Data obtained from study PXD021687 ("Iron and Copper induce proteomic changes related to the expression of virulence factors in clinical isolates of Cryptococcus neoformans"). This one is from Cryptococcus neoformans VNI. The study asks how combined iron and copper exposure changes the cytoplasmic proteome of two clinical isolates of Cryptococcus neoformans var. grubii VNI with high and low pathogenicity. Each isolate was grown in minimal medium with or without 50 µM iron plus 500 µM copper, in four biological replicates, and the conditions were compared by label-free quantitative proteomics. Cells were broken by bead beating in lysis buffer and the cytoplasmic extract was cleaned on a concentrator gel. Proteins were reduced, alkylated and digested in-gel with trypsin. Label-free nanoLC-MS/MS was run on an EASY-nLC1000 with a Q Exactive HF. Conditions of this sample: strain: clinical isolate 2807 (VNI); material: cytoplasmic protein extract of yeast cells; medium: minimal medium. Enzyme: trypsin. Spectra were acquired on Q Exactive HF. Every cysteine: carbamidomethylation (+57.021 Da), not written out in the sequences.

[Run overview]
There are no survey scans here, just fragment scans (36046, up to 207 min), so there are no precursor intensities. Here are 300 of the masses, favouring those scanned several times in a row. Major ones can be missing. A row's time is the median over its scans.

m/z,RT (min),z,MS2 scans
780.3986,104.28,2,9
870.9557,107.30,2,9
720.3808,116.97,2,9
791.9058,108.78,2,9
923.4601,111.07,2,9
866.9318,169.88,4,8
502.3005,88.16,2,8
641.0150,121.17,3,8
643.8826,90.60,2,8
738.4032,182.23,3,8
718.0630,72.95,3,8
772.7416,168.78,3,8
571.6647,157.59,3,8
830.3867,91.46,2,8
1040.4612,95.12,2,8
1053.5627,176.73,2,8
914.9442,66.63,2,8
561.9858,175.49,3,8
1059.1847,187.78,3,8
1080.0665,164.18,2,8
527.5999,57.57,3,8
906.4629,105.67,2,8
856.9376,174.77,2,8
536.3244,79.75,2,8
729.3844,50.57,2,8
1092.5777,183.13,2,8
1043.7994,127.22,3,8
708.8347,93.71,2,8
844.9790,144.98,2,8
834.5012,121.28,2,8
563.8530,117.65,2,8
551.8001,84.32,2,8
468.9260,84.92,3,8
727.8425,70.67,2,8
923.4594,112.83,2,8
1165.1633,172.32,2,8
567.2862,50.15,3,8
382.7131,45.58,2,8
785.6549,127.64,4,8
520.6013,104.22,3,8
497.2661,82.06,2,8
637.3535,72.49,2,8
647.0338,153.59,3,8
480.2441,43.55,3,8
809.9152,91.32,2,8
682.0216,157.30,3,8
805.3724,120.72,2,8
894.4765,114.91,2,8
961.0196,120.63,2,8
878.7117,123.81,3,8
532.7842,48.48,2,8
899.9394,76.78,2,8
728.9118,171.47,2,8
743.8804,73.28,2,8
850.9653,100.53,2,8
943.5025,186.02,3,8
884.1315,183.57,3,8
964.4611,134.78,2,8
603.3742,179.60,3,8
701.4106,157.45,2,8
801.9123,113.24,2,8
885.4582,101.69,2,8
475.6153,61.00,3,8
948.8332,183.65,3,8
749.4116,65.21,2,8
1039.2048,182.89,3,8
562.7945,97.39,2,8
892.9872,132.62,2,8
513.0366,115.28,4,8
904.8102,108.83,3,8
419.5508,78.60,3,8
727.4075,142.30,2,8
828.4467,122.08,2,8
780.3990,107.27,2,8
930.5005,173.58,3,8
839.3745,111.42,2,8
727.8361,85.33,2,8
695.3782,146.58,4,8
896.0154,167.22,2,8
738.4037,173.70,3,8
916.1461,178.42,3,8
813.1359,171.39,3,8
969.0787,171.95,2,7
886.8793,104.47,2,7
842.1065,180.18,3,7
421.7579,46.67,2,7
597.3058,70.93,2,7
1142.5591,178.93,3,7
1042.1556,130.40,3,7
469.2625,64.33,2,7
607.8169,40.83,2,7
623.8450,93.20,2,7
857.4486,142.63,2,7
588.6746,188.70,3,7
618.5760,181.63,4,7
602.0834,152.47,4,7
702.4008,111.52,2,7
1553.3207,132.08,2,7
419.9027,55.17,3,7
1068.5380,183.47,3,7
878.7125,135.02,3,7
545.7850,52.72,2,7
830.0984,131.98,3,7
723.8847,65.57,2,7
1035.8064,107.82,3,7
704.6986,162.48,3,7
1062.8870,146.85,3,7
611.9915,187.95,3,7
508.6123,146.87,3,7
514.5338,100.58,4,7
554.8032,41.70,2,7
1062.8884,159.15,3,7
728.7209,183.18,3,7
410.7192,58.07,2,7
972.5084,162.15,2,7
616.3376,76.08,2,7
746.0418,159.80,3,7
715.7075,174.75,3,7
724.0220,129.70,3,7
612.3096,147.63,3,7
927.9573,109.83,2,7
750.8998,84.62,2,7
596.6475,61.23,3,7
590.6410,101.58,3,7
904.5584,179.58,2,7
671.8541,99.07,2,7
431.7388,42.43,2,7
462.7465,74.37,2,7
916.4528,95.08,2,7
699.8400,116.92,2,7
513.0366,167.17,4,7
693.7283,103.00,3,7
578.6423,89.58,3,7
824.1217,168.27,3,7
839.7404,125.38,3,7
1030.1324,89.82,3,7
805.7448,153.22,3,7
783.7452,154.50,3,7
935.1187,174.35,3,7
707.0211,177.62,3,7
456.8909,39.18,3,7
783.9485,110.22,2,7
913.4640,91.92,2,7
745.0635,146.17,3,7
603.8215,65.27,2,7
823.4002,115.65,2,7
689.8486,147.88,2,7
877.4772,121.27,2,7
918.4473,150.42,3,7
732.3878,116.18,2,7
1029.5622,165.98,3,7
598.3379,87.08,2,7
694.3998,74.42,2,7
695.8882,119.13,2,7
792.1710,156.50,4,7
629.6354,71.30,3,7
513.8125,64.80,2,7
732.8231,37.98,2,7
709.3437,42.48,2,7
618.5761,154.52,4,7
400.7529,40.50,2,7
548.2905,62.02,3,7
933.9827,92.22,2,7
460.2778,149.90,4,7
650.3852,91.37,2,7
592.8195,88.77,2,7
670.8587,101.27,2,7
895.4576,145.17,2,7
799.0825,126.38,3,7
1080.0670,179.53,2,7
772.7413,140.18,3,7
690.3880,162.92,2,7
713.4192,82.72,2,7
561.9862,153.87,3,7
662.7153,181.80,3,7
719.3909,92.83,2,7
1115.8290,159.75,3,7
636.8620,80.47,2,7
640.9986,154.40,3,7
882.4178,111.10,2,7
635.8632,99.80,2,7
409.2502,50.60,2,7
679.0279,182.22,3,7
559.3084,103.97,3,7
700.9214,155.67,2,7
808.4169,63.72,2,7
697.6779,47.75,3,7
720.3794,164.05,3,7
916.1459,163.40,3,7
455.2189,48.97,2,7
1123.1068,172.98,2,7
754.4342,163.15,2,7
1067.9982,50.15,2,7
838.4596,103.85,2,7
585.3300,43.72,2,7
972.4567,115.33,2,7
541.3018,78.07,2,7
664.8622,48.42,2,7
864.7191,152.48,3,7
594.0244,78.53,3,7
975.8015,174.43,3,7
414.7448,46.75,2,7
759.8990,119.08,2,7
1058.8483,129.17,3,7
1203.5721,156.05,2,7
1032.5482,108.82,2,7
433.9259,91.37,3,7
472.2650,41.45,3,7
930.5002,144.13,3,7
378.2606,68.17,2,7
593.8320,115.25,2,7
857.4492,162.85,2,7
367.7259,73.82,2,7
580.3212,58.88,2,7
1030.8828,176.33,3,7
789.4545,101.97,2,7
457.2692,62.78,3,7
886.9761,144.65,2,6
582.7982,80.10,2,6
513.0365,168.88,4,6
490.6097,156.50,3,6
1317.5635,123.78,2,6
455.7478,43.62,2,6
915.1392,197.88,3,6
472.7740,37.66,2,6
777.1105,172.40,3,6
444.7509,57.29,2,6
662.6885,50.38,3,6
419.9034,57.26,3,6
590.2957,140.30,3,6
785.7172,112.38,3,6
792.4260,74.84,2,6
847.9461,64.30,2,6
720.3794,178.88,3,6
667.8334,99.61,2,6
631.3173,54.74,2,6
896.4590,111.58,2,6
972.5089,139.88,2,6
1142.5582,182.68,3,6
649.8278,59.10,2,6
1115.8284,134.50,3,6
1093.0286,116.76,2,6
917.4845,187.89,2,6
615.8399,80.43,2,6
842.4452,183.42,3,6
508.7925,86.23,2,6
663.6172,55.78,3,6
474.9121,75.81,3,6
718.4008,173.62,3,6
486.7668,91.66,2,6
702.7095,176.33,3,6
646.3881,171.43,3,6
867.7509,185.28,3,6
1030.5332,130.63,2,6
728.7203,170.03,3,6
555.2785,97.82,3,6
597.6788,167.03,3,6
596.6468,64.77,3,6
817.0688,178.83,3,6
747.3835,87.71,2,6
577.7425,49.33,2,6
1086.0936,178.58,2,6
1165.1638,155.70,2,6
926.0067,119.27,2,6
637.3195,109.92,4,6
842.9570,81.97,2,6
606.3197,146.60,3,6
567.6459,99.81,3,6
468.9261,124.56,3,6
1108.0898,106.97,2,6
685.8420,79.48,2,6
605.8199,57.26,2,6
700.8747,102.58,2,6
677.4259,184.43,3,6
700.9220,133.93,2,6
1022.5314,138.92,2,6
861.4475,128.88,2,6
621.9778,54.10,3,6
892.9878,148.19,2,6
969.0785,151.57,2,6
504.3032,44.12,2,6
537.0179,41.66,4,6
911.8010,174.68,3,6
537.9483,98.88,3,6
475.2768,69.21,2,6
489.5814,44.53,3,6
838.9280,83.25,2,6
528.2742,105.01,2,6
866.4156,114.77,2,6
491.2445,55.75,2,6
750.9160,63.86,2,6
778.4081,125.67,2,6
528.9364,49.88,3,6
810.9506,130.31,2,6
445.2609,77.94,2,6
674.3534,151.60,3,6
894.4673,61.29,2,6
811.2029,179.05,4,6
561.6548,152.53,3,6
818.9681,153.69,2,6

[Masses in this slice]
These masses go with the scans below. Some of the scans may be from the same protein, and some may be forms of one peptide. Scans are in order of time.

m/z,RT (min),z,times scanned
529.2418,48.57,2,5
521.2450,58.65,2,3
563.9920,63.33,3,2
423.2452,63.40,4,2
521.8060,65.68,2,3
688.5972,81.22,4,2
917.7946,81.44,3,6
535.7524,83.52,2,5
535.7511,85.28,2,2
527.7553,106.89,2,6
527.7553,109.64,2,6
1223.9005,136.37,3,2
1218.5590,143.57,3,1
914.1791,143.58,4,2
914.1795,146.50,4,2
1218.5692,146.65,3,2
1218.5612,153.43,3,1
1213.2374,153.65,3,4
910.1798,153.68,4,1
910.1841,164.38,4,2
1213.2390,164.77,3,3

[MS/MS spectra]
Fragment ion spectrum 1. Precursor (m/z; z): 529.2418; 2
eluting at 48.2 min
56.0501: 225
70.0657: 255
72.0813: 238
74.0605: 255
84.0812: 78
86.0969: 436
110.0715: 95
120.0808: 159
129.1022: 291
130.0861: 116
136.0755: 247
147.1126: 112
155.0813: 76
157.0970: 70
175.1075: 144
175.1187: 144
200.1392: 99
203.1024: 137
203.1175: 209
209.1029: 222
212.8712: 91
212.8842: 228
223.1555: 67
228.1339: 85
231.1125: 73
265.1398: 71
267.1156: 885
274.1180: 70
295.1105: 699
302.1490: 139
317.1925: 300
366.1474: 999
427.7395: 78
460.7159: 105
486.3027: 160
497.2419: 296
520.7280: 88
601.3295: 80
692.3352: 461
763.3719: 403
Best match: M(ox)FAYPDAAR
Reliability: 99%
Alternatives: none found
From: Catalase (CNAG_05256, J9VJW0)
Annotated peaks:
b3 366.1474
a2 267.1156
b2 295.1105
y6 692.3352
y7 763.3719
y3 317.1925
p-CH4SO++ 497.2419
immonium P 70.0657
immonium Y 136.0755
immonium F 120.0808
y1 175.1187
b3-CH4SO 302.1490
p-NH3++ 520.7280
b2-CH4SO 231.1125
y5++ 265.1398

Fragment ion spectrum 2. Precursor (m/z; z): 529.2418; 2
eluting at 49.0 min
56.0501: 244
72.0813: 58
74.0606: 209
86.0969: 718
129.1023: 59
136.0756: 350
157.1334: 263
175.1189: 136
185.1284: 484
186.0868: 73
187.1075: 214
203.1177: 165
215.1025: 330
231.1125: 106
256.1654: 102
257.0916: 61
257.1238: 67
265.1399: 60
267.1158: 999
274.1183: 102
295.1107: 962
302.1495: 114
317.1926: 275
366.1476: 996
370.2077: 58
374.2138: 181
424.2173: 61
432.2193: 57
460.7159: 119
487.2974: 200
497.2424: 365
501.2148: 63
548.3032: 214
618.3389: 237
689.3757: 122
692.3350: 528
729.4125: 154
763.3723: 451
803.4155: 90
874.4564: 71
Same precursor as scan 1. Shared peaks include scan 1's b2, b3, y1, y3, y5++, y6 and y7.
Best match: M(ox)FAYPDAAR
Reliability: 99%
Alternatives: none found
From: Catalase (CNAG_05256, J9VJW0)
Annotated peaks:
a2 267.1158
b3 366.1476
b2 295.1107
y6 692.3350
y7 763.3723
p-CH4SO++ 497.2424
immonium Y 136.0756
y3 317.1926
y1 175.1189
b3-CH4SO 302.1495
b2-CH4SO 231.1125
y5++ 265.1399
y4 432.2193
Another precursor seems to contribute: LAANAMLAQR [z=2] - b2 185.1284, b3 256.1654, b4 370.2077, y3 374.2138, y4 487.2974, y5 618.3389, y6 689.3757, y7 803.4155, y8 874.4564

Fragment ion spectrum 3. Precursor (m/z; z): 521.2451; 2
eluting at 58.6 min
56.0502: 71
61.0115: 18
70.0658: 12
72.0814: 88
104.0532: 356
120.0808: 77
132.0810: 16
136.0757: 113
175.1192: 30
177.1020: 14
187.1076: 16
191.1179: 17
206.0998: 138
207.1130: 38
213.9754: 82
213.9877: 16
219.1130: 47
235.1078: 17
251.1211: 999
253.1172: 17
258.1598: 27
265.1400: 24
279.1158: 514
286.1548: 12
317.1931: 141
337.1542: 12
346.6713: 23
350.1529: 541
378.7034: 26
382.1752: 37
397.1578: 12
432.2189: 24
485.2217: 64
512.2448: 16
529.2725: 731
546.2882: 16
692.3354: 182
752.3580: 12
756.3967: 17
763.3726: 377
Compared with scan 1, this peptide measures about 15.99 Da lighter. The peaks in common include scan 1's y1, y3, y5++, y6 and y7. Moved by the same mass: scan 1's b2 to 279.1158, b3 to 350.1529.
Best match: MFAYPDAAR
Reliability: 99%
Alternatives: none found
From: Catalase (CNAG_05256, J9VJW0)
Annotated peaks:
a2 251.1211
y5 529.2725
b3 350.1529
b2 279.1158
y7 763.3726
immonium M 104.0532
y6 692.3354
y3 317.1931
immonium Y 136.0757
immonium F 120.0808
FA internal 219.1130
AY-CO internal 207.1130
FAY internal 382.1752
y1 175.1192
y5++ 265.1400
y4 432.2189
y6++ 346.6713
AY internal 235.1078
FA-CO internal 191.1179
immonium P 70.0658

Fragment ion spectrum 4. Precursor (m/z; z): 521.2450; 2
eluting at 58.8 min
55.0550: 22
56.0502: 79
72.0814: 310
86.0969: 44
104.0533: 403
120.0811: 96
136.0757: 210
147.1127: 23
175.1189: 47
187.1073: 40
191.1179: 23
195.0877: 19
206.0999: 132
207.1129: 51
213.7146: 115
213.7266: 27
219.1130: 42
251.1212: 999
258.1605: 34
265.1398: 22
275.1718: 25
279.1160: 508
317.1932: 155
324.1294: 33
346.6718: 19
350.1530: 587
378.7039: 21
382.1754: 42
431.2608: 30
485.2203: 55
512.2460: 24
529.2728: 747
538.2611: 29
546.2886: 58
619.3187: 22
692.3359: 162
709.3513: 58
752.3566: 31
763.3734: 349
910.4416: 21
Same precursor as scan 3 and at about the same time. Recurring here: scan 3's b3, y1, y3, y5, y5++, y6, y6++ and y7.
Best match: MFAYPDAAR
Reliability: 99%
Alternatives: none found
From: Catalase (CNAG_05256, J9VJW0)
Annotated peaks:
a2 251.1212
y5 529.2728
b3 350.1530
b2 279.1160
immonium M 104.0533
y7 763.3734
immonium Y 136.0757
y6 692.3359
y3 317.1932
immonium F 120.0811
y1 175.1189
FA internal 219.1130
FAY internal 382.1754
FA-CO internal 191.1179
y5++ 265.1398
y8 910.4416
y6++ 346.6718

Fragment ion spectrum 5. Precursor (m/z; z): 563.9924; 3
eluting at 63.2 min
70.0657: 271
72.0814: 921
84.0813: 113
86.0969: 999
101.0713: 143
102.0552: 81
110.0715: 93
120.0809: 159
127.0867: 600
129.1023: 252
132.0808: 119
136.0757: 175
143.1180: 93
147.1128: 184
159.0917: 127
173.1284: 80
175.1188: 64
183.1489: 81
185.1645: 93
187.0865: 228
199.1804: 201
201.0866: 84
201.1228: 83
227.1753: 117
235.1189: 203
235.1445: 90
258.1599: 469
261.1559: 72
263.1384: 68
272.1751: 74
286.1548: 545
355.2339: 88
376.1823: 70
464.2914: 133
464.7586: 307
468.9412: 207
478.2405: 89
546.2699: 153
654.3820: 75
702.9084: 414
Best match: VWPHKDFPLRPLGK
Reliability: 90%
Alternatives: none found
From: Catalase (CNAG_05256, J9VJW0)
Annotated peaks:
immonium L/I 86.0969
immonium V 72.0814
b2 286.1548
a2 258.1599
y12++ 702.9084
immonium P 70.0657
y1-H2O 129.1023
y12+++ 468.9412
PH internal 235.1189
y1 147.1128
immonium F 120.0809
y8++ 464.2914
immonium W 159.0917
immonium K-NH3 84.0813
immonium H 110.0715
PHKD internal 478.2405
y11++ 654.3820

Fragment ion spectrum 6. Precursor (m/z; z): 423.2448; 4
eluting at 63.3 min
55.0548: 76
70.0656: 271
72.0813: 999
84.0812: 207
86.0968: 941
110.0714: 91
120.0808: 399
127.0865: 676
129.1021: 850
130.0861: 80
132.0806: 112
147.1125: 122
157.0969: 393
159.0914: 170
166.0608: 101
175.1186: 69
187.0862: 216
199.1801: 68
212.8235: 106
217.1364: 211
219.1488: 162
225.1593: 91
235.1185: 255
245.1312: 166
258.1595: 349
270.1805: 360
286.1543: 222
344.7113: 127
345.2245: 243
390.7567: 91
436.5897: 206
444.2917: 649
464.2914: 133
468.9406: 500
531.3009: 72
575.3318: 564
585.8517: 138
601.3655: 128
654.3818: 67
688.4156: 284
The same neutral mass as scan 5, in a different charge state and at about the same time. Recurring here: scan 5's b2, y1, y8++, y11++ and y12+++.
Best match: VWPHKDFPLRPLGK
Reliability: 90%
Alternatives: none found
From: Catalase (CNAG_05256, J9VJW0)
Annotated peaks:
immonium V 72.0813
immonium L/I 86.0968
y1-H2O 129.1021
y12+++ 468.9406
immonium F 120.0808
a2 258.1595
immonium P 70.0656
PH internal 235.1185
b2 286.1543
immonium K-NH3 84.0812
y11+++ 436.5897
immonium W 159.0914
y10++ 585.8517
y8++ 464.2914
y1 147.1125
immonium H 110.0714
y7++ 390.7567
y1-NH3 130.0861
y11++ 654.3818

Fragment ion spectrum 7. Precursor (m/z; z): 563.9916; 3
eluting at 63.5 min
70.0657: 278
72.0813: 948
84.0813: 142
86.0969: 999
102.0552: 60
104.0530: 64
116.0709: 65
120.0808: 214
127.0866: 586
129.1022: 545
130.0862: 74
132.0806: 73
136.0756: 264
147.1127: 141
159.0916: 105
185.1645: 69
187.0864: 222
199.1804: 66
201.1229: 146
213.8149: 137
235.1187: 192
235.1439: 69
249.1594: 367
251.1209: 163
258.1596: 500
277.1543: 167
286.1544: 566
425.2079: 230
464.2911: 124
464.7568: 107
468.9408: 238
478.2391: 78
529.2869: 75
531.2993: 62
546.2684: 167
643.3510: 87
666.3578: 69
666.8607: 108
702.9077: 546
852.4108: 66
Same precursor as scan 5 and at about the same time. Recurring here: that scan's b2, y1, y8++, y12++ and y12+++.
Best match: VWPHKDFPLRPLGK
Reliability: 60%
Alternatives: none found
From: Catalase (CNAG_05256, J9VJW0), if the peptide is right
Annotated peaks:
immonium L/I 86.0969
immonium V 72.0813
b2 286.1544
y12++ 702.9077
y1-H2O 129.1022
a2 258.1596
immonium P 70.0657
y12+++ 468.9408
immonium F 120.0808
PH internal 235.1187
immonium K-NH3 84.0813
y1 147.1127
y8++ 464.2911
immonium W 159.0916
PHKD internal 478.2391
y1-NH3 130.0862

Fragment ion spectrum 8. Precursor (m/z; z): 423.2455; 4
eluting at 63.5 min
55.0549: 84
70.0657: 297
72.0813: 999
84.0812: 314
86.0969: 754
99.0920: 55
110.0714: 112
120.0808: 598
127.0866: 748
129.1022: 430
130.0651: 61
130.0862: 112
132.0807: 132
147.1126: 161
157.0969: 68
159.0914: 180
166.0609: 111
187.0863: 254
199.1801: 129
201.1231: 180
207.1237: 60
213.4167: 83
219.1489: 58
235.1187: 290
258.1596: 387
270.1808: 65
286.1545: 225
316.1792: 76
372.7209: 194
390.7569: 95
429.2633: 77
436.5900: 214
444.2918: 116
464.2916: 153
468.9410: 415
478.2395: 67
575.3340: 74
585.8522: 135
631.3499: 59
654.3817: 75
Same neutral mass as scan 5, at another charge and at about the same time. Shared peaks include that scan's b2, y1, y8++, y11++ and y12+++.
Best match: VWPHKDFPLRPLGK
Reliability: 90%
Alternatives: none found
From: Catalase (CNAG_05256, J9VJW0)
Annotated peaks:
immonium V 72.0813
immonium L/I 86.0969
immonium F 120.0808
y1-H2O 129.1022
y12+++ 468.9410
a2 258.1596
immonium K-NH3 84.0812
immonium P 70.0657
PH internal 235.1187
b2 286.1545
y11+++ 436.5900
immonium W 159.0914
y1 147.1126
y8++ 464.2916
y10++ 585.8522
y1-NH3 130.0862
immonium H 110.0714
y7++ 390.7569
y11++ 654.3817
PHKD internal 478.2395
PH-CO internal 207.1237

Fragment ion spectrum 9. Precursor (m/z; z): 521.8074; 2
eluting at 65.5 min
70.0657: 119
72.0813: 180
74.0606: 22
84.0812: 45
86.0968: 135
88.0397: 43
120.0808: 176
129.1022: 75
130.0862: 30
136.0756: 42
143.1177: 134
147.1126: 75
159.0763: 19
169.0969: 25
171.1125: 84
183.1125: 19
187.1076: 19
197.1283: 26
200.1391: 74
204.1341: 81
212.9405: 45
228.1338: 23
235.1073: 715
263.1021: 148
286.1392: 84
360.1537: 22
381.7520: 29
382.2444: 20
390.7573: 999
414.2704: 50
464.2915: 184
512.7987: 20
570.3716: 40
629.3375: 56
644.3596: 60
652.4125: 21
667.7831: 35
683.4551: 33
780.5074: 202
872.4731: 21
Against scan 6, this peptide measures about 647.35 Da lighter. The peaks in common include that scan's y1, y7++ and y8++.
Best match: DFPLRPLGK
Reliability: 99%
Alternatives: none found
From: Catalase (CNAG_05256, J9VJW0)
Annotated peaks:
y7++ 390.7573
a2 235.1073
y7 780.5074
y8++ 464.2915
immonium F 120.0808
b2 263.1021
immonium L/I 86.0968
LG-CO internal 143.1177
immonium P 70.0657
LG internal 171.1125
y2 204.1341
y1-H2O 129.1022
y1 147.1126
b5 629.3375
y4 414.2704
immonium K-NH3 84.0812
a1 88.0397
y5 570.3716
y6 683.4551
y1-NH3 130.0862
b3 360.1537
y7-NH3++ 382.2444
p-H2O++ 512.7987
y2-NH3 187.1076

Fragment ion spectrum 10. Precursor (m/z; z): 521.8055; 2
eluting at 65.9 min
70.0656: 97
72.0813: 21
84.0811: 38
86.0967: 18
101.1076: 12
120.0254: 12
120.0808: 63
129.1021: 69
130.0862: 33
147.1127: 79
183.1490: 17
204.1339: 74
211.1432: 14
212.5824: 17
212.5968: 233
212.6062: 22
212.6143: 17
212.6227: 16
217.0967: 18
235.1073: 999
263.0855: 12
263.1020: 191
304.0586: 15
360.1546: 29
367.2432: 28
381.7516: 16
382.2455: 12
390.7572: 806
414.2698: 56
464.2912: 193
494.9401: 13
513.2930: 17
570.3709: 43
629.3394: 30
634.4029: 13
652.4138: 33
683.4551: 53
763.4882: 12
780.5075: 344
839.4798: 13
Same precursor as scan 9 and at about the same time. Shared peaks include scan 9's y1, y2, y4, y5, y6, y7, y7++ and y8++.
Best match: DFPLRPLGK
Reliability: 99%
Alternatives: none found
From: Catalase (CNAG_05256, J9VJW0)
Annotated peaks:
a2 235.1073
y7++ 390.7572
y7 780.5075
y8++ 464.2912
b2 263.1020
immonium P 70.0656
y1 147.1127
y2 204.1339
y1-H2O 129.1021
immonium F 120.0808
y4 414.2698
y6 683.4551
y5 570.3709
immonium K-NH3 84.0811
y1-NH3 130.0862
b5 629.3394
b3 360.1546
PLR internal 367.2432
immonium L/I 86.0967
PL-CO internal 183.1490
p-NH3++ 513.2930
PL internal 211.1432
PLRPLG internal 634.4029
b7 839.4798
y7-NH3 763.4882
y7-NH3++ 382.2455
immonium K 101.1076

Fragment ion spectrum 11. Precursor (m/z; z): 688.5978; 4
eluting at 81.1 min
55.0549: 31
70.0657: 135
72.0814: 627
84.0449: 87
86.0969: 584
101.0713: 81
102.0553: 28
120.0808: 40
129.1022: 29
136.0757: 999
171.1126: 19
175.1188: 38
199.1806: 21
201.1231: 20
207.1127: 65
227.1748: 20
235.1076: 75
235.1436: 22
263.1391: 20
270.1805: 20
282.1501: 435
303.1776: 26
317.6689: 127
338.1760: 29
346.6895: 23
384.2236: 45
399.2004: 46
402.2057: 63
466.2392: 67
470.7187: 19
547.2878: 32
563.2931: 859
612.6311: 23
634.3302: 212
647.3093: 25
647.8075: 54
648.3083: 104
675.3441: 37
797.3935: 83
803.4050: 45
Best match: LGVNYQQLPCNRPVSEVYAPYQR
Reliability: 99%
Alternatives: none found
From: Catalase (CNAG_05256, J9VJW0)
Annotated peaks:
immonium Y 136.0757
y4 563.2931
immonium V 72.0814
immonium L/I 86.0969
y4++ 282.1501
y5 634.3302
immonium P 70.0657
y5++ 317.6689
immonium E-H2O 84.0449
y6 797.3935
immonium Q 101.0713
YA internal 235.1076
y3 466.2392
YA-CO internal 207.1127
y6++ 399.2004
b7 803.4050
b4 384.2236
y1 175.1188
b6 675.3441
b5 547.2878
immonium E 102.0553
y2 303.1776
y15+++ 612.6311
VY-CO internal 235.1436
b3 270.1805
VY internal 263.1391
b2 171.1126

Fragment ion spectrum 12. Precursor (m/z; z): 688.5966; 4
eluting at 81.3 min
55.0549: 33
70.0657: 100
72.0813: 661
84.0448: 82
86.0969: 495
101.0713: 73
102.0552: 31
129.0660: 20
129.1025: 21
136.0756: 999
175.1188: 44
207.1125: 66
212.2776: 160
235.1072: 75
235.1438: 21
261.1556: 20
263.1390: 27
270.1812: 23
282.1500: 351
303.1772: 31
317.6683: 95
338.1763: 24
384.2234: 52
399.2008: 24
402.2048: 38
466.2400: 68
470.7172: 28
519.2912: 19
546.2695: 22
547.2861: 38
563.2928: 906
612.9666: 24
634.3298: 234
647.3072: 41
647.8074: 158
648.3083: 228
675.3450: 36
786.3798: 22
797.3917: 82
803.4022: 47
The same precursor as scan 11 and at about the same time. Shared peaks include scan 11's y2, y3, y4, y4++, y5, y5++, y6 and y6++.
Best match: LGVNYQQLPCNRPVSEVYAPYQR
Reliability: 99%
Alternatives: none found
From: Catalase (CNAG_05256, J9VJW0)
Annotated peaks:
immonium Y 136.0756
y4 563.2928
immonium V 72.0813
immonium L/I 86.0969
y4++ 282.1500
y5 634.3298
immonium P 70.0657
y5++ 317.6683
y6 797.3917
immonium E-H2O 84.0448
YA internal 235.1072
immonium Q 101.0713
y3 466.2400
YA-CO internal 207.1125
b4 384.2234
b7 803.4022
y1 175.1188
b5 547.2861
b6 675.3450
y2 303.1772
immonium E 102.0552
VY internal 263.1390
y6++ 399.2008
b3 270.1812
y4-NH3 546.2695
b7-NH3 786.3798
VY-CO internal 235.1438
a5 519.2912

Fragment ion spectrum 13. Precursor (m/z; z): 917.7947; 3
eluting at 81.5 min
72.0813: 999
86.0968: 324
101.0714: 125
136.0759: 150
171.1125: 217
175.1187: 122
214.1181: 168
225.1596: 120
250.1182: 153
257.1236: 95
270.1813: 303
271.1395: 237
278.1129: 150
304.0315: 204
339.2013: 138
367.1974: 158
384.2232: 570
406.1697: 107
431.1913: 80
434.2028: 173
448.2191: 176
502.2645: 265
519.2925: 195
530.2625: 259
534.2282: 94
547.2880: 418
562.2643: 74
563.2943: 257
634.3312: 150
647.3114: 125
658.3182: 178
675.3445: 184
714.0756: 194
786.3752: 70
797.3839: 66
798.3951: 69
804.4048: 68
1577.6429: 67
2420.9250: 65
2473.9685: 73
The same neutral mass as scan 11, in a different charge state and at about the same time. The peaks in common include that scan's b3, b4, b5, b6, y1, y4, y5 and y6.
Best match: LGVNYQQLPCNRPVSEVYAPYQR
Reliability: 90%
Alternatives: none found
From: Catalase (CNAG_05256, J9VJW0)
Annotated peaks:
immonium V 72.0813
b4 384.2232
b5 547.2880
immonium L/I 86.0968
b3 270.1813
b5-NH3 530.2625
y4 563.2943
GVN internal 271.1395
b2 171.1125
a5 519.2925
b6 675.3445
b6-NH3 658.3182
GVNY internal 434.2028
VN internal 214.1181
b4-NH3 367.1974
NY-CO internal 250.1182
immonium Y 136.0759
NY internal 278.1129
y5 634.3312
QLP internal 339.2013
immonium Q 101.0714
y1 175.1187
NYQ internal 406.1697
QQ internal 257.1236
NYQQ internal 534.2282
b7-NH3 786.3752
y6 797.3839

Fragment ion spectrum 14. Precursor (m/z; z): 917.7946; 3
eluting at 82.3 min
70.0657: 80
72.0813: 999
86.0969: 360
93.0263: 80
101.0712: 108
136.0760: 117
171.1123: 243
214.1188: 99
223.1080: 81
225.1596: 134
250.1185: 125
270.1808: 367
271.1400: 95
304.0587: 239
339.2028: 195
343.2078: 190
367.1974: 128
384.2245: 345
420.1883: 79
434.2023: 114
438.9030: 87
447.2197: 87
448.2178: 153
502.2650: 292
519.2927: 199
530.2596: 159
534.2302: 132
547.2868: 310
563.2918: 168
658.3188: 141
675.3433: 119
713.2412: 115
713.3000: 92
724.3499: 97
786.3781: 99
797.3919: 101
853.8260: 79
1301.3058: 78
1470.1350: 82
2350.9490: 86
Same neutral mass as scan 11, in a different charge state. Recurring here: that scan's b2, b3, b4, b5, b6, y4 and y6.
Best match: LGVNYQQLPCNRPVSEVYAPYQR
Reliability: 90%
Alternatives: none found
From: Catalase (CNAG_05256, J9VJW0)
Annotated peaks:
immonium V 72.0813
b3 270.1808
immonium L/I 86.0969
b4 384.2245
b5 547.2868
b2 171.1123
a5 519.2927
QLP internal 339.2028
y4 563.2918
b5-NH3 530.2596
b6-NH3 658.3188
NYQQ internal 534.2302
b4-NH3 367.1974
b6 675.3433
immonium Y 136.0760
GVNY internal 434.2023
immonium Q 101.0712
y6 797.3919
b7-NH3 786.3781
VN internal 214.1188
PCNRPV internal 724.3499
GVN internal 271.1400
immonium P 70.0657
YQQ internal 420.1883

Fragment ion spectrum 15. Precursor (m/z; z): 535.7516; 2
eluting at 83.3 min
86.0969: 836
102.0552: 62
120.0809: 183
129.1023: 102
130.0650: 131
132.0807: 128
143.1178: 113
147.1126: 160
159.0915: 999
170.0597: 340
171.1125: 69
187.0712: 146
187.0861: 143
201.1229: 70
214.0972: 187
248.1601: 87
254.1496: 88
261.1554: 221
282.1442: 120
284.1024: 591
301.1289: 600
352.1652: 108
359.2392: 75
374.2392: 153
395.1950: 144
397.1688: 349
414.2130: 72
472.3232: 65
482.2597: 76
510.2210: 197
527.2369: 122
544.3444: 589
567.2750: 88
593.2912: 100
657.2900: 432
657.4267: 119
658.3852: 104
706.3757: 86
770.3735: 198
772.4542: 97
Best match: WNIFDM(ox)TK
Reliability: 99%
Alternatives: none found
From: Catalase (CNAG_05256, J9VJW0)
Annotated peaks:
immonium W 159.0915
immonium L/I 86.0969
b2 301.1289
b2-NH3 284.1024
y5 657.2900
y6 770.3735
y4 510.2210
immonium F 120.0809
y1 147.1126
y3 395.1950
p-NH3++ 527.2369
y1-H2O 129.1023
y5-CH4SO 593.2912
y2 248.1601
y6-CH4SO 706.3757
b3 414.2130
Another precursor seems to contribute: EGLDIGLINK [z=2] - b2 187.0712, y2 261.1554, y3 374.2392, y5 544.3444, y6 657.4267, y7 772.4542

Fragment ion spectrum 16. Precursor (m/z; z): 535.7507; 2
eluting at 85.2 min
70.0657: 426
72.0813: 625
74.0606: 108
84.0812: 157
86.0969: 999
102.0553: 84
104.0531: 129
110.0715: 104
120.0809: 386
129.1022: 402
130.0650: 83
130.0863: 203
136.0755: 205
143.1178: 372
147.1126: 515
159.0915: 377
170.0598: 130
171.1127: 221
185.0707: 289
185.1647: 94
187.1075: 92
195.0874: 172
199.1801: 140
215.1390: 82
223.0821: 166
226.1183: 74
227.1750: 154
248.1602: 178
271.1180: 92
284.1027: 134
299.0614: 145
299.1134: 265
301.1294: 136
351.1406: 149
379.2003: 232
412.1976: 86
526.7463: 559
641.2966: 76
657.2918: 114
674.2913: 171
Same precursor as scan 15, but 2 min later. The peaks in common include that scan's b2, y1, y2 and y5.
Best match: WNIFDM(ox)TK
Reliability: 99%
Alternatives: none found
From: Catalase (CNAG_05256, J9VJW0)
Annotated peaks:
immonium L/I 86.0969
p-H2O++ 526.7463
y1 147.1126
y1-H2O 129.1022
immonium F 120.0809
immonium W 159.0915
y1-NH3 130.0863
y2 248.1602
immonium K-NH3 84.0812
b2 301.1294
b2-NH3 284.1027
immonium M 104.0531
y5 657.2918
immonium T 74.0606

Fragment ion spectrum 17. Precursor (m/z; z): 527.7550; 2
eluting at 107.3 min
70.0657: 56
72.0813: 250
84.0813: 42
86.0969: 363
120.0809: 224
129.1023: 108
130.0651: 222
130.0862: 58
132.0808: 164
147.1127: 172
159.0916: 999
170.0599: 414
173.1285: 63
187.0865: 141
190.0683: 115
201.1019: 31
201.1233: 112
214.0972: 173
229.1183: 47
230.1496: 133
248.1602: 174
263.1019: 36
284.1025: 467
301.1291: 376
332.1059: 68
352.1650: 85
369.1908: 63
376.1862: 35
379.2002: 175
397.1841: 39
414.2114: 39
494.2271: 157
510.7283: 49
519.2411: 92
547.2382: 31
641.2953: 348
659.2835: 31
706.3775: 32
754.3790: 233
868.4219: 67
Against scan 16, the neutral mass is about 15.99 Da lighter. The peaks in common include scan 16's b2, y1 and y2. Moved by the same mass: scan 16's y5 to 641.2953.
Best match: WNIFDMTK
Reliability: 99%
Alternatives: none found
From: Catalase (CNAG_05256, J9VJW0)
Annotated peaks:
immonium W 159.0916
b2-NH3 284.1025
b2 301.1291
immonium L/I 86.0969
y5 641.2953
y6 754.3790
immonium F 120.0809
y3 379.2002
y2 248.1602
y1 147.1127
y4 494.2271
y2-H2O 230.1496
y1-H2O 129.1023
p-NH3++ 519.2411
y7 868.4219
y1-NH3 130.0862
immonium K-NH3 84.0813
b3 414.2114
b3-NH3 397.1841
FD internal 263.1019
IFD internal 376.1862
b5-NH3 659.2835

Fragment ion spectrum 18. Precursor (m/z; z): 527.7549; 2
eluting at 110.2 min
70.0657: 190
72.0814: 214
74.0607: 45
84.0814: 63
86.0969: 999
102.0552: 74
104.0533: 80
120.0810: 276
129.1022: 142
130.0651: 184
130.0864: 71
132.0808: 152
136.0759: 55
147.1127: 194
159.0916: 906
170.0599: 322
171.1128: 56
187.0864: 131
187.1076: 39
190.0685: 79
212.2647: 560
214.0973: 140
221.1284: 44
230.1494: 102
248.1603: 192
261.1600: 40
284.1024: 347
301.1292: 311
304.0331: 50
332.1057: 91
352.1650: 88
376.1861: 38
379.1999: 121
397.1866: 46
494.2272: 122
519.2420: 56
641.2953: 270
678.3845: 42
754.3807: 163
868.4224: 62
Same precursor as scan 17, but 3 min later. The peaks in common include that scan's b2, y1, y2, y3, y4, y5, y6 and y7.
Best match: WNIFDMTK
Reliability: 99%
Alternatives: none found
From: Catalase (CNAG_05256, J9VJW0)
Annotated peaks:
immonium L/I 86.0969
immonium W 159.0916
b2-NH3 284.1024
b2 301.1292
immonium F 120.0810
y5 641.2953
y1 147.1127
y2 248.1603
y6 754.3807
y1-H2O 129.1022
y4 494.2272
y3 379.1999
y2-H2O 230.1494
immonium M 104.0533
y1-NH3 130.0864
immonium K-NH3 84.0814
y7 868.4224
p-NH3++ 519.2420
b3-NH3 397.1866
immonium T 74.0607
IF internal 261.1600
IFD internal 376.1861

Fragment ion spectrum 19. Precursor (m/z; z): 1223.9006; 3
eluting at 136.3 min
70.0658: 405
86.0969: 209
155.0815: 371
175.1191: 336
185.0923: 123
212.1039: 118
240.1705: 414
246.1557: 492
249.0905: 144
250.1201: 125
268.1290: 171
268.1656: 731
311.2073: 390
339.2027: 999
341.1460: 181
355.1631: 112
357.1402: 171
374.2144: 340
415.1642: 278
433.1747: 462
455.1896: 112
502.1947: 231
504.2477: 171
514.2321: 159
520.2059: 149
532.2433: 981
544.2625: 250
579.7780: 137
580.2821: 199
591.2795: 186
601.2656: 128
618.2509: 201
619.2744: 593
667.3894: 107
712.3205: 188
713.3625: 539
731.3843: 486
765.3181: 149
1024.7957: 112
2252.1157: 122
Best match: NPENYFSDIEQAAFSPSTM(ox)VPGIAPSGDPM(ox)LQAR
Reliability: 90%
Alternatives: none found
From: Catalase (CNAG_05256, J9VJW0)
Annotated peaks:
PGIA internal 339.2027
PSTM(ox)V internal 532.2433
PGI internal 268.1656
y14++ 713.3625
y2 246.1557
y6 731.3843
PSTM(ox) internal 433.1747
immonium P 70.0658
y3 374.2144
y1 175.1191
y10++ 544.2625
immonium L/I 86.0969
b5 618.2509
b3 341.1460
PSGD internal 357.1402
b6 765.3181
y11++ 579.7780
b2 212.1039
b4 455.1896
y6-CH4SO 667.3894

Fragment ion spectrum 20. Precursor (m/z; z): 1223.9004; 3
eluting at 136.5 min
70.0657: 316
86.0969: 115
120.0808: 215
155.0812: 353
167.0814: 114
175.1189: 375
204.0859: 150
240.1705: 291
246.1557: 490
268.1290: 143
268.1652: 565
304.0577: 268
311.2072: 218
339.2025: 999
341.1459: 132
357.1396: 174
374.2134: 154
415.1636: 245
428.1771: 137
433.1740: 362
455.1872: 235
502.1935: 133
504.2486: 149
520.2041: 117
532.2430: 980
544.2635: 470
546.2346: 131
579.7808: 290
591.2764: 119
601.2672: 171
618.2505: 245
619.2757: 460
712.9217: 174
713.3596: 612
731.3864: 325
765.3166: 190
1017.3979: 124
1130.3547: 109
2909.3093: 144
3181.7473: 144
The same precursor as scan 19 and at about the same time. Recurring here: scan 19's b6, y1, y2, y3, y6, y10++, y11++ and y14++.
Best match: NPENYFSDIEQAAFSPSTM(ox)VPGIAPSGDPM(ox)LQAR
Reliability: 90%
Alternatives: none found
From: Catalase (CNAG_05256, J9VJW0)
Annotated peaks:
PGIA internal 339.2025
PSTM(ox)V internal 532.2430
y14++ 713.3596
PGI internal 268.1652
y2 246.1557
y10++ 544.2635
y1 175.1189
PSTM(ox) internal 433.1740
y6 731.3864
immonium P 70.0657
y11++ 579.7808
b5 618.2505
b4 455.1872
immonium F 120.0808
b6 765.3166
PSGD internal 357.1396
y3 374.2134
b3 341.1459
immonium L/I 86.0969

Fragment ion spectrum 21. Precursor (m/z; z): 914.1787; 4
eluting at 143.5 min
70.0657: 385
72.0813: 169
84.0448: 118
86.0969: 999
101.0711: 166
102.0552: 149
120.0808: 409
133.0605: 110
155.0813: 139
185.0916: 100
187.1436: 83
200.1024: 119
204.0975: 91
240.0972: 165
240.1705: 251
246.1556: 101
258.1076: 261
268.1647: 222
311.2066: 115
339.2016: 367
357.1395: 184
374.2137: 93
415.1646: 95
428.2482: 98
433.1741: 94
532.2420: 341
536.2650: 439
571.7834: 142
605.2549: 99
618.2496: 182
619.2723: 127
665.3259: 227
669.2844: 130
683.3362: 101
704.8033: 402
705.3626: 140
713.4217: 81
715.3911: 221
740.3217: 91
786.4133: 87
Relative to scan 20, this peptide measures about 15.99 Da lighter. Recurring here: scan 20's b5, y2 and y3. Moved by the same mass, divided by the ion's charge: that scan's y6 to 715.3911, y10++ to 536.2650, y11++ to 571.7834, y14++ to 705.3626.
Best match: NPENYFSDIEQAAFSPSTM(ox)VPGIAPSGDPMLQAR
Reliability: 60%
Alternatives: none found
From: Catalase (CNAG_05256, J9VJW0), if the peptide is right
Annotated peaks:
immonium L/I 86.0969
y10++ 536.2650
immonium F 120.0808
immonium P 70.0657
PGIA internal 339.2016
PSTM(ox)V internal 532.2420
EQ internal 258.1076
PGI internal 268.1647
y6 715.3911
PSGD internal 357.1395
b5 618.2496
immonium V 72.0813
immonium Q 101.0711
EQ-H2O internal 240.0972
immonium E 102.0552
y11++ 571.7834
y14++ 705.3626
PG internal 155.0813
QA internal 200.1024
immonium E-H2O 84.0448
y2 246.1556
SP internal 185.0916
PSTM(ox) internal 433.1741
y3 374.2137

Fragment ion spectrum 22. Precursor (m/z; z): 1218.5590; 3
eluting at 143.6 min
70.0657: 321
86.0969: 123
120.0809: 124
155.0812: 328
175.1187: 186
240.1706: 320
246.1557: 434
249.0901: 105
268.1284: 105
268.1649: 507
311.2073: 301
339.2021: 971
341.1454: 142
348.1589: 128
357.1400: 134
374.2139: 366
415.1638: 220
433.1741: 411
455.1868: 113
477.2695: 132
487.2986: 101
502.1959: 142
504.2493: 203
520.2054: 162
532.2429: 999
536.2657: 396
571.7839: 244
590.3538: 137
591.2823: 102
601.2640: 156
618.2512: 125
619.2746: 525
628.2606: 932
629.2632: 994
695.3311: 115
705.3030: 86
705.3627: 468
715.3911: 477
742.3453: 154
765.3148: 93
Against scan 20, this peptide measures about 16.02 Da lighter. Shared peaks include scan 20's b3, b4, b5, b6, y1, y2 and y3. Moved by the same mass, divided by the ion's charge: that scan's y14++ to 705.3627.
Best match: NPENYFSDIEQAAFSPSTM(ox)VPGIAPSGDPMLQAR
Reliability: 85%
Alternatives: none found
From: Catalase (CNAG_05256, J9VJW0)
Annotated peaks:
PSTM(ox)V internal 532.2429
PGIA internal 339.2021
PGI internal 268.1649
y6 715.3911
y14++ 705.3627
y2 246.1557
PSTM(ox) internal 433.1741
y10++ 536.2657
y3 374.2139
immonium P 70.0657
y11++ 571.7839
y1 175.1187
b3 341.1454
PSGD internal 357.1400
TM(ox)V internal 348.1589
b5 618.2512
immonium F 120.0809
immonium L/I 86.0969
b4 455.1868
y4 487.2986
b6 765.3148

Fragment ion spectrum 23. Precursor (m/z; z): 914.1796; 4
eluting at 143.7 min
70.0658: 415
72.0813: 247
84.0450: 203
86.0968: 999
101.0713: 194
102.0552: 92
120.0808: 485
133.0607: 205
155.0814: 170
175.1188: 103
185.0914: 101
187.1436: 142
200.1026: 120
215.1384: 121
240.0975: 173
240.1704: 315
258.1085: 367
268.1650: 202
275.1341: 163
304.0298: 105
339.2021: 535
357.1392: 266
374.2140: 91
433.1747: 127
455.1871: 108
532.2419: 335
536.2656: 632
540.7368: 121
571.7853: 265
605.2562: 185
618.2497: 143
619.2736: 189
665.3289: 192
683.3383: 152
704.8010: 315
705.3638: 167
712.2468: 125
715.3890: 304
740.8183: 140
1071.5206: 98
Same neutral mass as scan 22, in a different charge state and at about the same time. Recurring here: scan 22's b4, b5, y1, y3, y6, y10++, y11++ and y14++.
Best match: NPENYFSDIEQAAFSPSTM(ox)VPGIAPSGDPMLQAR
Reliability: 60%
Alternatives: none found
From: Catalase (CNAG_05256, J9VJW0), if the peptide is right
Annotated peaks:
immonium L/I 86.0968
y10++ 536.2656
PGIA internal 339.2021
immonium F 120.0808
immonium P 70.0658
EQ internal 258.1085
PSTM(ox)V internal 532.2419
y6 715.3890
PSGD internal 357.1392
y11++ 571.7853
immonium V 72.0813
immonium E-H2O 84.0450
PGI internal 268.1650
immonium Q 101.0713
EQ-H2O internal 240.0975
PG internal 155.0814
y14++ 705.3638
b5 618.2497
PSTM(ox) internal 433.1747
QA internal 200.1026
b4 455.1871
y1 175.1188
SP internal 185.0914
y10 1071.5206
immonium E 102.0552
y3 374.2140

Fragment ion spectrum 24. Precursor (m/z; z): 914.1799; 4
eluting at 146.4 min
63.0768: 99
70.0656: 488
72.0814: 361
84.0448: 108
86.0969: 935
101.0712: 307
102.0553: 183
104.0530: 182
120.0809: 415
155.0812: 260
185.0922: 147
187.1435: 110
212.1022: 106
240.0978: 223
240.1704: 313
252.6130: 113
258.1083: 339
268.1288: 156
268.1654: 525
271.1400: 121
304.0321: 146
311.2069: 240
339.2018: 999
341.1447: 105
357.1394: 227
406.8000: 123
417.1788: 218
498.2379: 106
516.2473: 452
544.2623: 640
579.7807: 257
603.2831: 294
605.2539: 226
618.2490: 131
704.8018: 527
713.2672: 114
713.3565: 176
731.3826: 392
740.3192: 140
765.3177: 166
The same neutral mass as scan 22, in a different charge state, but 3 min later. A modification may sit on another residue here, which would move the fragments between the two sites. Recurring here: that scan's b3, b5 and b6.
Best match: NPENYFSDIEQAAFSPSTMVPGIAPSGDPM(ox)LQAR
Reliability: 60%
Alternatives: none found
From: Catalase (CNAG_05256, J9VJW0), if the peptide is right
Annotated peaks:
PGIA internal 339.2018
immonium L/I 86.0969
y10++ 544.2623
PGI internal 268.1654
immonium P 70.0656
PSTMV internal 516.2473
immonium F 120.0809
y6 731.3826
immonium V 72.0814
immonium Q 101.0712
y11++ 579.7807
PSGD internal 357.1394
PSTM internal 417.1788
immonium E 102.0553
immonium M 104.0530
y14++ 713.3565
b6 765.3177
b5 618.2490
QAA internal 271.1400
immonium E-H2O 84.0448
b2 212.1022
b3 341.1447

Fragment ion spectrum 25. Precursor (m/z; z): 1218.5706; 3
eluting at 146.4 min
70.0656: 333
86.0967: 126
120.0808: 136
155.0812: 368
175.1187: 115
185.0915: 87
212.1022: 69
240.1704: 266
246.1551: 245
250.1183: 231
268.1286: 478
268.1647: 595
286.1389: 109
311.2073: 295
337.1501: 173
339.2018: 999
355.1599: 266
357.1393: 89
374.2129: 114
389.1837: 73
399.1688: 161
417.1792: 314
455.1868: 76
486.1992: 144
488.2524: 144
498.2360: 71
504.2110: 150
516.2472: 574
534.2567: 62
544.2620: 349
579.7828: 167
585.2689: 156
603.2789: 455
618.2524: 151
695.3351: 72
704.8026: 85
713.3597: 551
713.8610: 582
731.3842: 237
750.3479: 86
The same precursor as scan 22, but 3 min later. A modification may sit on another residue here, which would move the fragments between the two sites. The peaks in common include that scan's b4, b5, y1, y2 and y3.
Best match: NPENYFSDIEQAAFSPSTMVPGIAPSGDPM(ox)LQAR
Reliability: 90%
Alternatives: none found
From: Catalase (CNAG_05256, J9VJW0)
Annotated peaks:
PGIA internal 339.2018
PGI internal 268.1647
y14++ 13C 713.8610
PSTMV internal 516.2472
y14++ 713.3597
PST-H2O internal 268.1286
y10++ 544.2620
immonium P 70.0656
PSTM internal 417.1792
y2 246.1551
y6 731.3842
y11++ 579.7828
b5 618.2524
PENY internal 504.2110
immonium F 120.0808
immonium L/I 86.0967
y1 175.1187
y3 374.2129
PST internal 286.1389
PSGD internal 357.1393
b4 455.1868
M(ox)LQ internal 389.1837
b2 212.1022

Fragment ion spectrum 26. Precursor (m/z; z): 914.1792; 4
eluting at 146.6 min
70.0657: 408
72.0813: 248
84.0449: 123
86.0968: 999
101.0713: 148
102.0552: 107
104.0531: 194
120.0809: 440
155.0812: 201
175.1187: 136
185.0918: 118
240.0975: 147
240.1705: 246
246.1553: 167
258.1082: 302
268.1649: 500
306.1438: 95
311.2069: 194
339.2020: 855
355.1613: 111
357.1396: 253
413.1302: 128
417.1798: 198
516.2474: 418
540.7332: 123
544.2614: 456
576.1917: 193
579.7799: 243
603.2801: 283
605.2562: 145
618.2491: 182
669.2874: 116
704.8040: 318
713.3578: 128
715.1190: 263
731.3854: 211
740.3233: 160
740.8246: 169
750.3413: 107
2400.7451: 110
Same neutral mass as scan 25, in a different charge state and at about the same time. Recurring here: that scan's b5, y1, y2, y6, y10++, y11++ and y14++.
Best match: NPENYFSDIEQAAFSPSTMVPGIAPSGDPM(ox)LQAR
Reliability: 60%
Alternatives: none found
From: Catalase (CNAG_05256, J9VJW0), if the peptide is right
Annotated peaks:
immonium L/I 86.0968
PGIA internal 339.2020
PGI internal 268.1649
y10++ 544.2614
immonium F 120.0809
PSTMV internal 516.2474
immonium P 70.0657
PSGD internal 357.1396
immonium V 72.0813
y11++ 579.7799
y6 731.3854
PSTM internal 417.1798
immonium M 104.0531
b5 618.2491
y2 246.1553
immonium Q 101.0713
y1 175.1187
y14++ 713.3578
immonium E-H2O 84.0449
immonium E 102.0552
AFS internal 306.1438

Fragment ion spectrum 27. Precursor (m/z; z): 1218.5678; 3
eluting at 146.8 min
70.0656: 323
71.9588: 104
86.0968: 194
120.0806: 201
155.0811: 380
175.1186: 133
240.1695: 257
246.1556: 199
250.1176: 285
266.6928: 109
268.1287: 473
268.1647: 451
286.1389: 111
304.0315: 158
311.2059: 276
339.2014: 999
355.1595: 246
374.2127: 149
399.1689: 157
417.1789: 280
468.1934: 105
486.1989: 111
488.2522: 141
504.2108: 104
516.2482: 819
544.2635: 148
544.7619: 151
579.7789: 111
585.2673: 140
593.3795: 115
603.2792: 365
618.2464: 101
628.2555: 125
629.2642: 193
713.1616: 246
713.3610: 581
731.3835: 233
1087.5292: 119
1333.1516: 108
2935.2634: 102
Same precursor as scan 25 and at about the same time. Shared peaks include that scan's b5, y1, y2, y3, y6, y10++, y11++ and y14++.
Best match: NPENYFSDIEQAAFSPSTMVPGIAPSGDPM(ox)LQAR
Reliability: 60%
Alternatives: none found
From: Catalase (CNAG_05256, J9VJW0), if the peptide is right
Annotated peaks:
PGIA internal 339.2014
PSTMV internal 516.2482
y14++ 713.3610
PST-H2O internal 268.1287
PGI internal 268.1647
immonium P 70.0656
PSTM internal 417.1789
y6 731.3835
immonium F 120.0806
y2 246.1556
immonium L/I 86.0968
y10++ 13C 544.7619
y3 374.2127
y10++ 544.2635
y1 175.1186
y10 1087.5292
PST internal 286.1389
y11++ 579.7789
PENY internal 504.2108
b5 618.2464

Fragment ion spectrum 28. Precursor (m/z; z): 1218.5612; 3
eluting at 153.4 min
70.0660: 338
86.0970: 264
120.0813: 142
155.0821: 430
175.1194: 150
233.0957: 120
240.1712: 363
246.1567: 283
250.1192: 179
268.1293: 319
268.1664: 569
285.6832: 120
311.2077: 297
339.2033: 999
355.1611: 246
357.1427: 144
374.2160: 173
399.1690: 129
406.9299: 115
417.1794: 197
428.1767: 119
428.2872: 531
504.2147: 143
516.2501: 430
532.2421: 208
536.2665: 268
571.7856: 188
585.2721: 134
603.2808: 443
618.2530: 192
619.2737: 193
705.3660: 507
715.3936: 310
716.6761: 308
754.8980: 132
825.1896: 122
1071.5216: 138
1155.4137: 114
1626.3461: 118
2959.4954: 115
The same precursor as scan 22, but 10 min later. The peaks in common include that scan's b5, y1, y2, y3, y6, y10++, y11++ and y14++.
Best match: NPENYFSDIEQAAFSPSTM(ox)VPGIAPSGDPMLQAR
Reliability: 90%
Alternatives: none found
From: Catalase (CNAG_05256, J9VJW0)
Annotated peaks:
PGIA internal 339.2033
PGI internal 268.1664
y14++ 705.3660
immonium P 70.0660
y6 715.3936
y2 246.1567
y10++ 536.2665
immonium L/I 86.0970
PSTM(ox)V internal 532.2421
b5 618.2530
y11++ 571.7856
y3 374.2160
y1 175.1194
PSGD internal 357.1427
immonium F 120.0813
y10 1071.5216
y15++ 754.8980

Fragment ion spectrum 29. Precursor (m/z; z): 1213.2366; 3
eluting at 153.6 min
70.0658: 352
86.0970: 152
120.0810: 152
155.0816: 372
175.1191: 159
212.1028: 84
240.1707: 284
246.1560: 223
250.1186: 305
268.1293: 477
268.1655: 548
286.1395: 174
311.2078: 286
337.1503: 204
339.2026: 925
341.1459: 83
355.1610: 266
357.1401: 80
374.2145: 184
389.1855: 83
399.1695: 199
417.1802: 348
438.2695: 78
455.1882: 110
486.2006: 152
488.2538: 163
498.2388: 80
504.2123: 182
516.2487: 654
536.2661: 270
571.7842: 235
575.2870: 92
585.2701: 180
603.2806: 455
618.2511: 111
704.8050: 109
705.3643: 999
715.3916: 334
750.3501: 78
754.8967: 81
Compared with scan 22, this peptide measures about 15.97 Da lighter. Shared peaks include scan 22's b5, y1, y2, y3, y6, y10++, y11++ and y14++.
Best match: NPENYFSDIEQAAFSPSTMVPGIAPSGDPMLQAR
Reliability: 90%
Alternatives: none found
From: Catalase (CNAG_05256, J9VJW0)
Annotated peaks:
y14++ 705.3643
PGIA internal 339.2026
PSTMV internal 516.2487
PGI internal 268.1655
PST-H2O internal 268.1293
immonium P 70.0658
PSTM internal 417.1802
y6 715.3916
y10++ 536.2661
y11++ 571.7842
y2 246.1560
y3 374.2145
PENY internal 504.2123
PST internal 286.1395
y1 175.1191
immonium F 120.0810
immonium L/I 86.0970
b5 618.2511
b4 455.1882
b2 212.1028
b3 341.1459
y15++ 754.8967
PSGD internal 357.1401

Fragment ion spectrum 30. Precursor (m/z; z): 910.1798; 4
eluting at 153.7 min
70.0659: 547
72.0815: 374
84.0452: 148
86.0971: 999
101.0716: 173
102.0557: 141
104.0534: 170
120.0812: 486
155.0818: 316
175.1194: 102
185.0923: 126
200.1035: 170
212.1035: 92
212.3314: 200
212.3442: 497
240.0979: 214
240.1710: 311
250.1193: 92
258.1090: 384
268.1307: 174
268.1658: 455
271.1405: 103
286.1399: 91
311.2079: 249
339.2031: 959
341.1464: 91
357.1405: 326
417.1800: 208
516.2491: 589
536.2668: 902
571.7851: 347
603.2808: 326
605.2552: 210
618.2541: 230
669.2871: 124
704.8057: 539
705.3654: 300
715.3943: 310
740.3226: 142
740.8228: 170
Same neutral mass as scan 29, at another charge and at about the same time. Recurring here: scan 29's b2, b3, b5, y1, y6, y10++, y11++ and y14++.
Best match: NPENYFSDIEQAAFSPSTMVPGIAPSGDPMLQAR
Reliability: 60%
Alternatives: none found
From: Catalase (CNAG_05256, J9VJW0), if the peptide is right
Annotated peaks:
immonium L/I 86.0971
PGIA internal 339.2031
y10++ 536.2668
PSTMV internal 516.2491
immonium P 70.0659
immonium F 120.0812
PGI internal 268.1658
immonium V 72.0815
y11++ 571.7851
PSGD internal 357.1405
y6 715.3943
y14++ 705.3654
b5 618.2541
PSTM internal 417.1800
PST-H2O internal 268.1307
immonium Q 101.0716
immonium M 104.0534
immonium E-H2O 84.0452
immonium E 102.0557
QAA internal 271.1405
y1 175.1194
b2 212.1035
b3 341.1464
PST internal 286.1399

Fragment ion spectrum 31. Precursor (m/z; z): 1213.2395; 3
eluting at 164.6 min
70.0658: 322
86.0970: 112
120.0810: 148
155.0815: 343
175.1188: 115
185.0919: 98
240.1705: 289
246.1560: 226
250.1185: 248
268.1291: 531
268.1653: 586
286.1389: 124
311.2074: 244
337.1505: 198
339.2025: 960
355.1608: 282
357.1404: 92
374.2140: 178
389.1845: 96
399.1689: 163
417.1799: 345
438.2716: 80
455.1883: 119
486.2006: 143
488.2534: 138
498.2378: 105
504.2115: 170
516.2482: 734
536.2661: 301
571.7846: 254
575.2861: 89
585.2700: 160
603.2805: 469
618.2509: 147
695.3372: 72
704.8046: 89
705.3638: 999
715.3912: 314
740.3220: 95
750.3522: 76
The same precursor as scan 29, but 11 min later. Shared peaks include that scan's b5, y1, y2, y3, y6, y10++, y11++ and y14++.
Best match: NPENYFSDIEQAAFSPSTMVPGIAPSGDPMLQAR
Reliability: 90%
Alternatives: none found
From: Catalase (CNAG_05256, J9VJW0)
Annotated peaks:
y14++ 705.3638
PGIA internal 339.2025
PSTMV internal 516.2482
PGI internal 268.1653
PST-H2O internal 268.1291
PSTM internal 417.1799
immonium P 70.0658
y6 715.3912
y10++ 536.2661
y11++ 571.7846
y2 246.1560
y3 374.2140
PENY internal 504.2115
immonium F 120.0810
b5 618.2509
PST internal 286.1389
b4 455.1883
y1 175.1188
immonium L/I 86.0970
PSGD internal 357.1404

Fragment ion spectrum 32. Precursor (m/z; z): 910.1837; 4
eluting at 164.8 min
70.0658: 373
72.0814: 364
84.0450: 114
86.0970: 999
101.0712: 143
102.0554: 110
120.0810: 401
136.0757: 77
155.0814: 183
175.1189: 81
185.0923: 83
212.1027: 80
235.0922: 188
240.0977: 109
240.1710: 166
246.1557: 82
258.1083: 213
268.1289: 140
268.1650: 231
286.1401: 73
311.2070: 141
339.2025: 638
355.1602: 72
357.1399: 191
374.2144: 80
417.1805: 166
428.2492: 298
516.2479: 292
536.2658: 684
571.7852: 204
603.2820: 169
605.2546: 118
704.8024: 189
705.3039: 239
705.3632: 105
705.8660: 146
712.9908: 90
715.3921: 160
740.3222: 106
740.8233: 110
The same neutral mass as scan 31, in a different charge state and at about the same time. The peaks in common include scan 31's y1, y2, y3, y6, y10++, y11++ and y14++.
Best match: NPENYFSDIEQAAFSPSTMVPGIAPSGDPMLQAR
Reliability: 60%
Alternatives: none found
From: Catalase (CNAG_05256, J9VJW0), if the peptide is right
Annotated peaks:
immonium L/I 86.0970
y10++ 536.2658
PGIA internal 339.2025
immonium F 120.0810
immonium P 70.0658
immonium V 72.0814
PSTMV internal 516.2479
PGI internal 268.1650
EQ internal 258.1083
y11++ 571.7852
PSGD internal 357.1399
PG internal 155.0814
PSTM internal 417.1805
y6 715.3921
y14++ 13C 705.8660
immonium Q 101.0712
PST-H2O internal 268.1289
immonium E-H2O 84.0450
immonium E 102.0554
EQ-H2O internal 240.0977
y14++ 705.3632
SP internal 185.0923
y2 246.1557
y1 175.1189
y3 374.2144
b2 212.1027
immonium Y 136.0757
PST internal 286.1401

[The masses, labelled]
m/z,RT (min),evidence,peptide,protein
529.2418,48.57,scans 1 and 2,M(ox)FAYPDAAR,Catalase (J9VJW0)
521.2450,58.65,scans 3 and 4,MFAYPDAAR,Catalase (J9VJW0)
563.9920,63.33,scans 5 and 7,VWPHKDFPLRPLGK,Catalase (J9VJW0)
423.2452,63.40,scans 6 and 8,VWPHKDFPLRPLGK,Catalase (J9VJW0)
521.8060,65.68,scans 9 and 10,DFPLRPLGK,Catalase (J9VJW0)
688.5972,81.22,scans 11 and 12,LGVNYQQLPCNRPVSEVYAPYQR,Catalase (J9VJW0)
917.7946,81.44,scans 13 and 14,LGVNYQQLPCNRPVSEVYAPYQR,Catalase (J9VJW0)
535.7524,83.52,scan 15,WNIFDM(ox)TK,Catalase (J9VJW0)
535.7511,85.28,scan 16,WNIFDM(ox)TK,Catalase (J9VJW0)
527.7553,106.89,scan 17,WNIFDMTK,Catalase (J9VJW0)
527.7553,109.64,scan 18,WNIFDMTK,Catalase (J9VJW0)
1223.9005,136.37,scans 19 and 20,NPENYFSDIEQAAFSPSTM(ox)VPGIAPSGDPM(ox)LQAR,Catalase (J9VJW0)
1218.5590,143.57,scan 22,NPENYFSDIEQAAFSPSTM(ox)VPGIAPSGDPMLQAR,Catalase (J9VJW0)
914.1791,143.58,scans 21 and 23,NPENYFSDIEQAAFSPSTM(ox)VPGIAPSGDPMLQAR (uncertain),"Catalase (J9VJW0), if the peptide is right"
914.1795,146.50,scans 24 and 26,NPENYFSDIEQAAFSPSTMVPGIAPSGDPM(ox)LQAR (uncertain),"Catalase (J9VJW0), if the peptide is right"
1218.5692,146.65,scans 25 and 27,NPENYFSDIEQAAFSPSTMVPGIAPSGDPM(ox)LQAR,Catalase (J9VJW0)
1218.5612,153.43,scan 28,NPENYFSDIEQAAFSPSTM(ox)VPGIAPSGDPMLQAR,Catalase (J9VJW0)
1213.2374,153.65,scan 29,NPENYFSDIEQAAFSPSTMVPGIAPSGDPMLQAR,Catalase (J9VJW0)
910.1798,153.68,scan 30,NPENYFSDIEQAAFSPSTMVPGIAPSGDPMLQAR (uncertain),"Catalase (J9VJW0), if the peptide is right"
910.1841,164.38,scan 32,NPENYFSDIEQAAFSPSTMVPGIAPSGDPMLQAR (uncertain),"Catalase (J9VJW0), if the peptide is right"
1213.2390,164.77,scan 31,NPENYFSDIEQAAFSPSTMVPGIAPSGDPMLQAR,Catalase (J9VJW0)

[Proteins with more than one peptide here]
- Scans 1, 2, 3, 4, 5, 6, 8, 9, 10, 11, 12, 13, 14, 15, 16, 17, 18, 19, 20, 22, 25, 28, 29 and 31: 6 peptides of Catalase (CNAG_05256, J9VJW0). These scans cover residues 278-299, 305-347 and 350-372 of its 498 residues. Scans 7, 21, 23, 24, 26, 27, 30 and 32 may belong here too.